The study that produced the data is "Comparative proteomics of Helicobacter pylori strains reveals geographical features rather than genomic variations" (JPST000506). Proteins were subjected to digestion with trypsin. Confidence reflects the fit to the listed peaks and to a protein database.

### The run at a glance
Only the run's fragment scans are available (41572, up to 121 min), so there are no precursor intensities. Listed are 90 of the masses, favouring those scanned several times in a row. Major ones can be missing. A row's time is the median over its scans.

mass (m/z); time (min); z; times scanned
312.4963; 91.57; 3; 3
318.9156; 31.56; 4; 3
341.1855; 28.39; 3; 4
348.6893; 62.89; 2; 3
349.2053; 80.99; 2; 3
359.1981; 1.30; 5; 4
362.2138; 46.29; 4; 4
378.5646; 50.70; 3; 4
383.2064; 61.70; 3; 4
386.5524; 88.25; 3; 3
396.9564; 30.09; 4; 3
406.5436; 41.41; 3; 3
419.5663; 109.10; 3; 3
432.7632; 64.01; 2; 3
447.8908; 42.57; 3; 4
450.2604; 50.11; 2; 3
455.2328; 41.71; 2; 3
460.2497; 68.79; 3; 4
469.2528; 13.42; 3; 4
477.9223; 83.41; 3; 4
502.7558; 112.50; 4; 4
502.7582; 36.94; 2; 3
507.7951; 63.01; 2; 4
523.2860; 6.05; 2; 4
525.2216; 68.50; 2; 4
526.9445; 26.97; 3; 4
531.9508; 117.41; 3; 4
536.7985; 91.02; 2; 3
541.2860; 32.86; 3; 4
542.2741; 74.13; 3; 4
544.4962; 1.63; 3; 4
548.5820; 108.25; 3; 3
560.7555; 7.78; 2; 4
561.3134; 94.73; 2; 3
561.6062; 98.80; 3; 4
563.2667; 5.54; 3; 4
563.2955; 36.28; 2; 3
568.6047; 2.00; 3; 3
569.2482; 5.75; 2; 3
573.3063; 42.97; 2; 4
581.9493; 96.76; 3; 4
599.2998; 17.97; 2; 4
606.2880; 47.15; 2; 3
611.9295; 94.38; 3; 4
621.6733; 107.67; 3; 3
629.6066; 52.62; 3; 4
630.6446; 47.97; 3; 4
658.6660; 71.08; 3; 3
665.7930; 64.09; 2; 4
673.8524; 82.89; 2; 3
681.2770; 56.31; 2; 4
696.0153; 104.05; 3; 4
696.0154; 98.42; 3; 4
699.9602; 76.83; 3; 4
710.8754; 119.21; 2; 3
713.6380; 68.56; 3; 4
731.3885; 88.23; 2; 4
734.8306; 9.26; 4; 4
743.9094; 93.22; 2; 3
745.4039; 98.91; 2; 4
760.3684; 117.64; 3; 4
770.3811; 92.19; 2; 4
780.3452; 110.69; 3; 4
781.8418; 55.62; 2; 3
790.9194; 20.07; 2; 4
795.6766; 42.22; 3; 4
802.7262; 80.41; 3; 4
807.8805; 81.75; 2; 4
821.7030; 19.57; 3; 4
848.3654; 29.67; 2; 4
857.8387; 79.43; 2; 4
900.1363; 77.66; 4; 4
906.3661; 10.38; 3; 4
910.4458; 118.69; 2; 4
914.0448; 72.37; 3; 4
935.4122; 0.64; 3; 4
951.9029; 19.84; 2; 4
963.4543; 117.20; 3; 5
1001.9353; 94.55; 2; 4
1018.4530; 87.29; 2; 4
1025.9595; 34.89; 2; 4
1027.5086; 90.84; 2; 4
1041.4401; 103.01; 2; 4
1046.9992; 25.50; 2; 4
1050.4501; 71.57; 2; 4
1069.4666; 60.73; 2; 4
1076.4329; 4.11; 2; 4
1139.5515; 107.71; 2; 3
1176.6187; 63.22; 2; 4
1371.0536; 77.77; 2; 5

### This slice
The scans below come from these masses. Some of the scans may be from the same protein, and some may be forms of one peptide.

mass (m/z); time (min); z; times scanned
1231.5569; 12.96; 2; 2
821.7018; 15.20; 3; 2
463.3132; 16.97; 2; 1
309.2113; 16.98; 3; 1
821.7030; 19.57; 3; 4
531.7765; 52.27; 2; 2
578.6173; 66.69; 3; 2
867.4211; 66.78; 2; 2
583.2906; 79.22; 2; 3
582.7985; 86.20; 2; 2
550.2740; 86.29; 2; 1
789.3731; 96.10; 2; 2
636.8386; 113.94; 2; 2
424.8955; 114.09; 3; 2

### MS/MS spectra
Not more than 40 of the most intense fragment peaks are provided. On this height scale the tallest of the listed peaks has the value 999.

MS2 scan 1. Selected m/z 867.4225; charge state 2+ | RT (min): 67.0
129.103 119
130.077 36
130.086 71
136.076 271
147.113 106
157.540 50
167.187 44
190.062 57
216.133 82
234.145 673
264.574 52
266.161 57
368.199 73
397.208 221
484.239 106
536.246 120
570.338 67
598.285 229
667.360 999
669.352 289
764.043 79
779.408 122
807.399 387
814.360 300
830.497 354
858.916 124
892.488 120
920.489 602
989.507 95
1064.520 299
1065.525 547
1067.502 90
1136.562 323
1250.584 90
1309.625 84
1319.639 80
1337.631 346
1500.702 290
Peak assignments: {"y2": 234.145, "b8": 920.489, "b7": 807.399, "b12": 1337.631, "b10": 1136.562, "y7": 814.360, "b13": 1500.702, "imm Y": 136.076, "y5": 598.285, "y3": 397.208, "precursor-NH3 2+": 858.916, "a7": 779.408, "a8": 892.488, "b4": 536.246, "y1-H2O": 129.103, "y1": 147.113, "y4": 484.239, "b9-H2O": 989.507, "y12-H2O": 1309.625, "y2-H2O": 216.133, "b12-H2O": 1319.639, "y1-NH3": 130.086}
Best match: RSYEGTLISENSYSK
Certainty: 99%
Source protein: Cag pathogenicity island protein 3 (cag3, A0A2Z5VB77)

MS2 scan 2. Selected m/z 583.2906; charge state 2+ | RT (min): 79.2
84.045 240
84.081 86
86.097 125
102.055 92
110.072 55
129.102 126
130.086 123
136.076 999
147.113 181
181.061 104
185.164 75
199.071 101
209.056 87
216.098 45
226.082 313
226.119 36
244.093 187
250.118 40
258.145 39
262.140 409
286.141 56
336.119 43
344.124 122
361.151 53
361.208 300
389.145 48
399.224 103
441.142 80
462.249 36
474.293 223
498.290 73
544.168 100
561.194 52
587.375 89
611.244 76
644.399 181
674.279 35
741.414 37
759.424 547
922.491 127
Peak assignments: {"imm Y": 136.076, "y2": 262.140, "y3": 361.208, "imm E-H2O": 84.045, "y4": 474.293, "y1": 147.113, "y6": 644.399, "y1-H2O": 129.102, "imm L/I": 86.097, "y1-NH3": 130.086, "a1": 102.055, "y5": 587.375, "imm K-NH3": 84.081, "b5-H2O": 561.194, "y7-NH3": 741.414, "b6-H2O": 674.279}
Best match: EDYNGLLVDK
Certainty: 99%
Source protein: Cag pathogenicity island protein 3 (cag3, A0A2Z5VB77) (or a close relative)

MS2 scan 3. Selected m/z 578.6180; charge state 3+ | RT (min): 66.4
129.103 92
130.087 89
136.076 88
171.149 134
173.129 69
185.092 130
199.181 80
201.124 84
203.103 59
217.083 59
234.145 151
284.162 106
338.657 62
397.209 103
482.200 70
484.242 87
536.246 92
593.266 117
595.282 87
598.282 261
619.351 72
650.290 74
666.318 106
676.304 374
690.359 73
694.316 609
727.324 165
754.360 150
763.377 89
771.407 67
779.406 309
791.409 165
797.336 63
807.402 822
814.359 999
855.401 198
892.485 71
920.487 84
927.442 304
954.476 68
Same neutral mass as scan 1, in a different charge state. The peaks in common include that scan's b4, b7, b8, y2, y3, y4, y5 and y7.
Peak assignments: {"y7": 814.359, "b7": 807.402, "b6": 694.316, "b6-H2O": 676.304, "a7": 779.406, "y8": 927.442, "y5": 598.282, "y6": 727.324, "y2": 234.145, "b5": 593.266, "a6": 666.318, "y3": 397.209, "b4": 536.246, "y1-H2O": 129.103, "y1-NH3": 130.087, "imm Y": 136.076, "y4": 484.242, "int. IS": 201.124, "b8": 920.487, "a8": 892.485, "int. IS-CO": 173.129, "y7-NH3": 797.336, "b6-H2O 2+": 338.657, "int. SE": 217.083}
Best match: RSYEGTLISENSYSK
Certainty: 99%
Source protein: Cag pathogenicity island protein 3 (cag3, A0A2Z5VB77)

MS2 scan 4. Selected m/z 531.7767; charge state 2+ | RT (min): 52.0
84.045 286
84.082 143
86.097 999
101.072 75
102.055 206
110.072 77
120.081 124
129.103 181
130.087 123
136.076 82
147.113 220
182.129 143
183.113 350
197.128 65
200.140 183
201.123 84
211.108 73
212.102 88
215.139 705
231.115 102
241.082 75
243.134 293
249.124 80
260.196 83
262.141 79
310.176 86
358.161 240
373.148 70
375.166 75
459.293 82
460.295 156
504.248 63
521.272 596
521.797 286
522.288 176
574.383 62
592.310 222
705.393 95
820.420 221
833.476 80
Peak assignments: {"imm L/I": 86.097, "a2": 215.139, "y4": 521.272, "b2": 243.134, "imm E-H2O": 84.045, "b3": 358.161, "y5": 592.310, "y7": 820.420, "y1": 147.113, "imm E": 102.055, "y1-H2O": 129.103, "imm K-NH3": 84.082, "y1-NH3": 130.087, "y6": 705.393, "int. PN": 212.102, "y2": 310.176, "imm Y": 136.076, "int. PNY": 375.166, "y4-NH3": 504.248}
Best match: LEDLAPNYK
Certainty: 99%
Source protein: 7-carboxy-7-deazaguanine synthase (queE, O25588)

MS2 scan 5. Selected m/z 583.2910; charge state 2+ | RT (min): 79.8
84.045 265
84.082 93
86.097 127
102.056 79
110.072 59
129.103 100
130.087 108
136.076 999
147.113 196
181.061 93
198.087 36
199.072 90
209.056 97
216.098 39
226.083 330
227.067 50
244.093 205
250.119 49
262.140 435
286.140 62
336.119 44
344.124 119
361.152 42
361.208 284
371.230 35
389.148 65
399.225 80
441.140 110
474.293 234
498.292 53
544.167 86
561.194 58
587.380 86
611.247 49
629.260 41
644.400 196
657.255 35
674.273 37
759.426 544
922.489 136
The same precursor as scan 2. The peaks in common include that scan's y1, y2, y3, y4, y5 and y6.
Peak assignments: {"imm Y": 136.076, "y2": 262.140, "y3": 361.208, "imm E-H2O": 84.045, "y4": 474.293, "y1": 147.113, "y6": 644.400, "imm L/I": 86.097, "y1-NH3": 130.087, "y1-H2O": 129.103, "imm K-NH3": 84.082, "y5": 587.380, "a1": 102.056, "b5-H2O": 561.194, "b2-H2O": 227.067, "b6-H2O": 674.273}
Best match: EDYNGLLVDK
Certainty: 99%
Source protein: Cag pathogenicity island protein 3 (cag3, A0A2Z5VB77) (or a close relative)

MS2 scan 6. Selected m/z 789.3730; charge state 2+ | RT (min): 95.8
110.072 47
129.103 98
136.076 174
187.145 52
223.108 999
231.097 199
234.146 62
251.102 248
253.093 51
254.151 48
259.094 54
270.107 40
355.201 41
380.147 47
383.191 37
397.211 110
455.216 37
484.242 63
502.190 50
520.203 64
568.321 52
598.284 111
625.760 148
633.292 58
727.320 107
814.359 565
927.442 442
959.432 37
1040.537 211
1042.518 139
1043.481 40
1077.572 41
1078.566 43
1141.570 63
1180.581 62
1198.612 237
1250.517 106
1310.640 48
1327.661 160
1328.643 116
Compared with scan 1, this peptide measures about 156.10 Da lighter. The peaks in common include that scan's y2, y3, y4, y5 and y7. Moved by the same mass: scan 1's b4 to 380.147 (b3 here).
Peak assignments: {"a2": 223.108, "y7": 814.359, "y8": 927.442, "b2": 251.102, "y11": 1198.612, "y9": 1040.537, "imm Y": 136.076, "y12": 1327.661, "y5": 598.284, "y3": 397.211, "y6": 727.320, "y1-H2O": 129.103, "b5-H2O": 520.203, "y10": 1141.570, "y4": 484.242, "y2": 234.146, "y11-H2O": 1180.581, "b6-H2O": 633.292, "b3": 380.147, "y8-H2O 2+": 455.216}
Best match: SYEGTLISENSYSK
Certainty: 99%
Source protein: Cag pathogenicity island protein 3 (cag3, A0A2Z5VB77)

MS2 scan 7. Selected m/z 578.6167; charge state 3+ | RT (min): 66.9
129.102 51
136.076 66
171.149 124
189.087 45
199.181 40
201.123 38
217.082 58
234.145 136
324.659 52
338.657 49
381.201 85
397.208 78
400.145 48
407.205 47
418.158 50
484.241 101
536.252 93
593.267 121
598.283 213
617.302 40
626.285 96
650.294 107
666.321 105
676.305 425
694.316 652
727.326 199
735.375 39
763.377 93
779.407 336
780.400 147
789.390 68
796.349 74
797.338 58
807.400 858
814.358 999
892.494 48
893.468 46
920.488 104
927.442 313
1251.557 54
The same neutral mass as scan 1, in a different charge state and at about the same time. The peaks in common include scan 1's b4, b7, b8, y2, y3, y4, y5 and y7.
Peak assignments: {"y7": 814.358, "b7": 807.400, "b6": 694.316, "b6-H2O": 676.305, "a7": 779.407, "y8": 927.442, "y5": 598.283, "y6": 727.326, "y2": 234.145, "b5": 593.267, "a6": 666.321, "b8": 920.488, "y4": 484.241, "b4": 536.252, "y3": 397.208, "y7-H2O": 796.349, "b7-H2O": 789.390, "imm Y": 136.076, "y7-NH3": 797.338, "int. SE": 217.082, "y1-H2O": 129.102, "int. SENS": 418.158, "b6-H2O 2+": 338.657, "a8": 892.494, "b3": 407.205, "int. SE-CO": 189.087, "int. IS": 201.123}
Best match: RSYEGTLISENSYSK
Certainty: 99%
Source protein: Cag pathogenicity island protein 3 (cag3, A0A2Z5VB77)

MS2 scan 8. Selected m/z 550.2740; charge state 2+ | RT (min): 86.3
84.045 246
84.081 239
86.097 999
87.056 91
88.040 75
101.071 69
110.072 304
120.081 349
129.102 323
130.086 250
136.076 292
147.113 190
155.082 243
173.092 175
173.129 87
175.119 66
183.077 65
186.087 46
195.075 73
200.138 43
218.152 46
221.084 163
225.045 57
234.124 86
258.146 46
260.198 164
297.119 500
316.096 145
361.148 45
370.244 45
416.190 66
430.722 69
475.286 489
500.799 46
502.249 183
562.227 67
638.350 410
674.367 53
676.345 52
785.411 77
Peak assignments: {"imm L/I": 86.097, "b3-H2O": 297.119, "y4": 475.286, "y5": 638.350, "imm F": 120.081, "y1-H2O": 129.102, "imm Y": 136.076, "y1-NH3": 130.086, "imm E-H2O": 84.045, "imm K-NH3": 84.081, "y1": 147.113, "a2": 173.092, "y2": 260.198, "imm N": 87.056, "y6": 785.411, "imm Q": 101.071, "b2-H2O": 183.077, "int. AN": 186.087, "y3-H2O": 370.244}
Best match: EANFYSQLK
Certainty: 90%
Source protein: TolC family protein (RGC53_04150, A0AAW8XF55)

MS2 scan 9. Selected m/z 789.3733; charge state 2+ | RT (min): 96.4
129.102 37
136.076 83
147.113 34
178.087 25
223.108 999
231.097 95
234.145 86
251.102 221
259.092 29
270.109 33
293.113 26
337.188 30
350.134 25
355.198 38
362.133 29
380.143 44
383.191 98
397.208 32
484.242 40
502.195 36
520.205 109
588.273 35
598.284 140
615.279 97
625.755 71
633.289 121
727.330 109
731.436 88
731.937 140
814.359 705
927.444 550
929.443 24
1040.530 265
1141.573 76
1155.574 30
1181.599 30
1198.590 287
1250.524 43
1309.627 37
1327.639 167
The same precursor as scan 6. Shared peaks include scan 6's y5, y6, y7, y8, y9, y10, y11 and y12.
Peak assignments: {"a2": 223.108, "y7": 814.359, "y8": 927.444, "y11": 1198.590, "y9": 1040.530, "b2": 251.102, "y12": 1327.639, "y5": 598.284, "b6-H2O": 633.289, "b5-H2O": 520.205, "y6": 727.330, "y2": 234.145, "imm Y": 136.076, "y10": 1141.573, "b3": 380.143, "y4": 484.242, "y1-H2O": 129.102, "y12-H2O": 1309.627, "y1": 147.113, "y3": 397.208, "b3-H2O": 362.133, "int. YE": 293.113, "int. YEG": 350.134}
Best match: SYEGTLISENSYSK
Certainty: 99%
Source protein: Cag pathogenicity island protein 3 (cag3, A0A2Z5VB77)

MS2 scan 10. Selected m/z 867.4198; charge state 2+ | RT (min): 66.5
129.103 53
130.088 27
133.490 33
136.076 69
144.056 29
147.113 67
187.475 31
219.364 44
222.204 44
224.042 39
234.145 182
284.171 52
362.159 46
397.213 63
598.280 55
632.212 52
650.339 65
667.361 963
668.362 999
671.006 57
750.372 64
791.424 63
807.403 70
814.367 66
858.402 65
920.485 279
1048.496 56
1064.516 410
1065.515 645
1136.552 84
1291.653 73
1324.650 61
The same neutral mass as scan 7, in a different charge state and at about the same time. Recurring here: that scan's b7, b8, y2, y3, y5 and y7.
Peak assignments: {"b8": 920.485, "y2": 234.145, "b10": 1136.552, "b7": 807.403, "imm Y": 136.076, "y1": 147.113, "y7": 814.367, "precursor-H2O 2+": 858.402, "y3": 397.213, "y5": 598.280, "y1-H2O": 129.103, "y1-NH3": 130.088}
Best match: RSYEGTLISENSYSK
Certainty: 90%
Source protein: Cag pathogenicity island protein 3 (cag3, A0A2Z5VB77)

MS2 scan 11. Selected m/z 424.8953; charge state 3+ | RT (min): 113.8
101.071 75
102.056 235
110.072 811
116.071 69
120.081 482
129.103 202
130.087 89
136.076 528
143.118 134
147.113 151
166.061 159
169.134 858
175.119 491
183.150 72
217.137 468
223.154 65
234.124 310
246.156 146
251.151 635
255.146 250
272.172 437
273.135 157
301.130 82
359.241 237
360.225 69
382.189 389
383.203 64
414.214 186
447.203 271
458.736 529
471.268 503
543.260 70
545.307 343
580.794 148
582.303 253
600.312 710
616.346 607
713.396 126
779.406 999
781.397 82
Peak assignments: {"y5": 600.312, "y4": 471.268, "y1": 175.119, "imm F": 120.081, "y2": 272.172, "a2": 234.124, "b4": 447.203, "y5-H2O": 582.303, "y2-NH3": 255.146, "imm E": 102.056, "y6": 713.396, "imm Q": 101.071, "b5-NH3": 543.260, "y3-NH3": 383.203}
Best match: NFQGIIEAQPR
Certainty: 99%
Source protein: TolC family protein (RGC53_04150, A0AAW8XF55)
Probable co-eluting peptide: LMLHYAGELAR (3+, m/z 425.23): y2 246.156, y3 359.241, y5 545.307, y6 616.346, y7 779.406

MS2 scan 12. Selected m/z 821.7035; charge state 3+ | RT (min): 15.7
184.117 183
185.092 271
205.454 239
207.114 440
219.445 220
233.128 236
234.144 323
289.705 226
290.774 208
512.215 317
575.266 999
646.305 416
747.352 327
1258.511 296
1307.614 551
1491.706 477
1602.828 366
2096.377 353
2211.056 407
Peak assignments: {"y5": 575.266, "y12": 1307.614, "y14": 1491.706, "y6": 646.305, "y7": 747.352, "y2": 234.144, "b5-H2O": 512.215, "int. PS": 185.092}
Best match: ETNNANEAQPSPYATQTAPEN[Deamidated]SK
Certainty: 85%
Runners-up: something else (15%)
Source protein: Cag pathogenicity island protein 3 (cag3, A0A2Z5VB77)

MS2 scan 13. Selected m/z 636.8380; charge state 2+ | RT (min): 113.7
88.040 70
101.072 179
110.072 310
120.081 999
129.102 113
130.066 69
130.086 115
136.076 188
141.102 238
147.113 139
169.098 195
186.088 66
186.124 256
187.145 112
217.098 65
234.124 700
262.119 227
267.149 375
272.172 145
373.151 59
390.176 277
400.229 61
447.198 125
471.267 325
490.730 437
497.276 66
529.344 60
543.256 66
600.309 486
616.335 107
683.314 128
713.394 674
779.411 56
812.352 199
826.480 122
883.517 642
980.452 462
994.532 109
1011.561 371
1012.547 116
Same neutral mass as scan 11, at another charge and at about the same time. The peaks in common include that scan's b4, y2, y4, y5 and y6.
Peak assignments: {"imm F": 120.081, "a2": 234.124, "y6": 713.394, "y5": 600.309, "y9": 1011.561, "y4": 471.267, "b3": 390.176, "b2": 262.119, "imm Q": 101.072, "y2": 272.172, "b4": 447.198, "y7": 826.480, "y9-NH3": 994.532, "int. QG": 186.088, "b5-NH3": 543.256, "y9-H2O 2+": 497.276, "y3": 400.229, "b3-NH3": 373.151}
Best match: NFQGIIEAQPR
Certainty: 99%
Source protein: TolC family protein (RGC53_04150, A0AAW8XF55)

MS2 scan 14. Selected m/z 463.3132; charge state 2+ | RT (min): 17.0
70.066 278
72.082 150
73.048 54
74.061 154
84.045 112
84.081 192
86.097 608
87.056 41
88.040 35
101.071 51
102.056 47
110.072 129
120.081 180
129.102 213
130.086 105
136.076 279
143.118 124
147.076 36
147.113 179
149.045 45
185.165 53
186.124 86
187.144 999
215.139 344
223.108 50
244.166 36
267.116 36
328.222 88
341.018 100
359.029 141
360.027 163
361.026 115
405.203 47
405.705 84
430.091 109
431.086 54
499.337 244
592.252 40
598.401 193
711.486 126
Peak assignments: {"a2": 187.144, "imm L/I": 86.097, "b2": 215.139, "imm P": 70.066, "y4": 499.337, "y1-H2O": 129.102, "y5": 598.401, "imm K-NH3": 84.081, "y1": 147.113, "a1": 74.061, "imm V": 72.082, "y6": 711.486, "y1-NH3": 130.086, "b3": 328.222, "y2": 244.166}
Best match: TLLVVRPK
Certainty: 99%
Source protein: TolC family protein (RGC53_04150, A0AAW8XF55)

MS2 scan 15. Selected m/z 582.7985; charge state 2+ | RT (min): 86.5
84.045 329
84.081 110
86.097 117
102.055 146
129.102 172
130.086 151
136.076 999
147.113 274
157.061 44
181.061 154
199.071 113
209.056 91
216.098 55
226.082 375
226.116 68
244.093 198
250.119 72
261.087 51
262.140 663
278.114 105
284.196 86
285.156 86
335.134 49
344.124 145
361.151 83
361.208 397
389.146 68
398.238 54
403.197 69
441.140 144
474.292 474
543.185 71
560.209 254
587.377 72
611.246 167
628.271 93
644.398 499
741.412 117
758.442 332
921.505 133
Peak assignments: {"imm Y": 136.076, "y2": 262.140, "y6": 644.398, "y4": 474.292, "y3": 361.208, "b2-H2O": 226.082, "y7": 758.442, "imm E-H2O": 84.045, "y1": 147.113, "b5-H2O": 560.209, "b2": 244.093, "y1-H2O": 129.102, "y1-NH3": 130.086, "a1": 102.055, "y8": 921.505, "y7-NH3": 741.412, "imm L/I": 86.097, "imm K-NH3": 84.081, "int. NY": 278.114, "int. NGL": 285.156, "int. GLL": 284.196, "int. NY-CO": 250.119, "y5": 587.377, "b3-H2O": 389.146, "a2": 216.098, "int. NGLL": 398.238, "int. YNG": 335.134}
Best match: ENYNGLLVDK
Certainty: 99%
Source protein: Cag pathogenicity island protein 3 (cag3, A0A2Z5VB77)

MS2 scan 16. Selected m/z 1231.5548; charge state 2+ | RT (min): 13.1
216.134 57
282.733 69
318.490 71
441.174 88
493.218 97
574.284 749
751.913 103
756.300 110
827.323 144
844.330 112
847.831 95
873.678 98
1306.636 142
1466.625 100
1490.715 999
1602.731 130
Relative to scan 12, the neutral mass is about 0.99 Da lighter. Moved by the same mass: scan 12's y5 to 574.284, y12 to 1306.636, y14 to 1490.715.
Peak assignments: {"y14": 1490.715, "y5": 574.284, "b8-NH3": 827.323, "y12": 1306.636, "b8": 844.330, "b4-H2O": 441.174, "y2-H2O": 216.134}
Best match: ETNNANEAQPSPYATQTAPENSK
Certainty: 60%
Runners-up: something else (40%)
Source protein: Cag pathogenicity island protein 3 (cag3, A0A2Z5VB77), if the peptide is right

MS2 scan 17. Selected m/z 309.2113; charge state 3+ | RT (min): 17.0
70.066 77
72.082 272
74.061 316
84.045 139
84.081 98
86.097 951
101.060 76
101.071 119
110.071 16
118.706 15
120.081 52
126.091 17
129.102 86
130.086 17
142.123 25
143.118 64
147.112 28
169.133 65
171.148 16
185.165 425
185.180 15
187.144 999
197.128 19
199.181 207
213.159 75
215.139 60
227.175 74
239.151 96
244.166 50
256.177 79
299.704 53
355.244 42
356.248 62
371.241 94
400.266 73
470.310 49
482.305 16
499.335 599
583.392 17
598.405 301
Same neutral mass as scan 14, in a different charge state and at about the same time. Recurring here: scan 14's b2, y1, y2, y4 and y5.
Peak assignments: {"a2": 187.144, "imm L/I": 86.097, "y4": 499.335, "int. LV-CO": 185.165, "y1 2+": 74.061, "y5": 598.405, "imm V": 72.082, "int. LL-CO": 199.181, "imm K-NH3": 84.081, "y1-H2O": 129.102, "int. VR": 256.177, "imm P": 70.066, "int. LV": 213.159, "int. LL": 227.175, "y3": 400.266, "y6 2+": 356.248, "b2": 215.139, "y5 2+": 299.704, "y2": 244.166, "int. VVR": 355.244, "y1": 147.112, "b2-H2O": 197.128, "y1-NH3": 130.086, "y4-NH3": 482.305}
Best match: TLLVVRPK
Certainty: 99%
Source protein: TolC family protein (RGC53_04150, A0AAW8XF55)

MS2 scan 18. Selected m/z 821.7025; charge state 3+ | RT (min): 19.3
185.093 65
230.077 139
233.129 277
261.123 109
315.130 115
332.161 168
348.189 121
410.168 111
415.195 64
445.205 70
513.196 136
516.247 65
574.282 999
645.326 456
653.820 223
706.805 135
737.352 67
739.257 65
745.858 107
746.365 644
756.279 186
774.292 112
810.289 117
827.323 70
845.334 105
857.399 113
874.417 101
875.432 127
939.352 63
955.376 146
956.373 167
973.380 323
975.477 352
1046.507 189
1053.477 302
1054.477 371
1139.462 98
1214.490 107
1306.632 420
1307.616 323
Peak assignments: {"y5": 574.282, "y7": 746.365, "y6": 645.326, "y12": 1306.632, "y9": 975.477, "b9": 973.380, "int. PY-CO": 233.129, "y12 2+": 653.820, "y10": 1046.507, "b7-H2O": 756.279, "int. PYA": 332.161, "b9-NH3": 956.373, "b9-H2O": 955.376, "int. N[Deamidated]N": 230.077, "b5-H2O": 513.196, "y3": 348.189, "int. ANE": 315.130, "y8-NH3": 857.399, "b7": 774.292, "int. PY": 261.123, "y14 2+": 745.858, "b8": 845.334, "y8": 874.417, "b11-H2O": 1139.462, "int. PSPY": 445.205, "b8-H2O": 827.323, "y14-NH3 2+": 737.352, "int. PSPYA": 516.247, "int. PS": 185.093}
Best match: ETN[Deamidated]NANEAQPSPYATQTAPENSK
Certainty: 45%
Runners-up: ETNN[Deamidated]ANEAQPSPYATQTAPENSK (40%); ETNNAN[Deamidated]EAQPSPYATQTAPENSK (5%)
These differ only in where the modification sits.
Source protein: Cag pathogenicity island protein 3 (cag3, A0A2Z5VB77)

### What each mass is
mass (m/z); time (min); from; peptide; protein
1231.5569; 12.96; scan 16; ETNNANEAQPSPYATQTAPENSK (uncertain); cag3, if the peptide is right
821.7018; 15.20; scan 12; ETNNANEAQPSPYATQTAPEN[Deamidated]SK; cag3
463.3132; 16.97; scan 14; TLLVVRPK; TolC family protein (A0AAW8XF55)
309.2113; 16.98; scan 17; TLLVVRPK; TolC family protein (A0AAW8XF55)
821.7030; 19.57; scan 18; ETN[Deamidated]NANEAQPSPYATQTAPENSK (site uncertain); cag3
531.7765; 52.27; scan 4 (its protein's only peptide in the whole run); LEDLAPNYK; queE (rests on one peptide)
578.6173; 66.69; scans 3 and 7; RSYEGTLISENSYSK; cag3
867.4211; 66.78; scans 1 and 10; RSYEGTLISENSYSK; cag3
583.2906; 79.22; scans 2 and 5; EDYNGLLVDK; cag3 (or a close relative)
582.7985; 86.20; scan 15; ENYNGLLVDK; cag3
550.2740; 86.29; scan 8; EANFYSQLK; TolC family protein (A0AAW8XF55)
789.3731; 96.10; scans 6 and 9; SYEGTLISENSYSK; cag3
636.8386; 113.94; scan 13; NFQGIIEAQPR; TolC family protein (A0AAW8XF55)
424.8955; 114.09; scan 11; NFQGIIEAQPR; TolC family protein (A0AAW8XF55)

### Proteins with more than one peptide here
- Scans 1, 2, 3, 5, 6, 7, 9, 10, 12, 15 and 18: 5 peptides of Cag pathogenicity island protein 3 (cag3, A0A2Z5VB77). These scans cover residues 260-282, 371-380 and 386-400 of its 481 residues. 1 of the peptides could also come from a close relative. Scan 16 may belong here too.
- Scans 8, 11, 13, 14 and 17: 3 peptides of TolC family protein (RGC53_04150, A0AAW8XF55). These scans cover residues 82-100 and 155-163 of its 431 residues.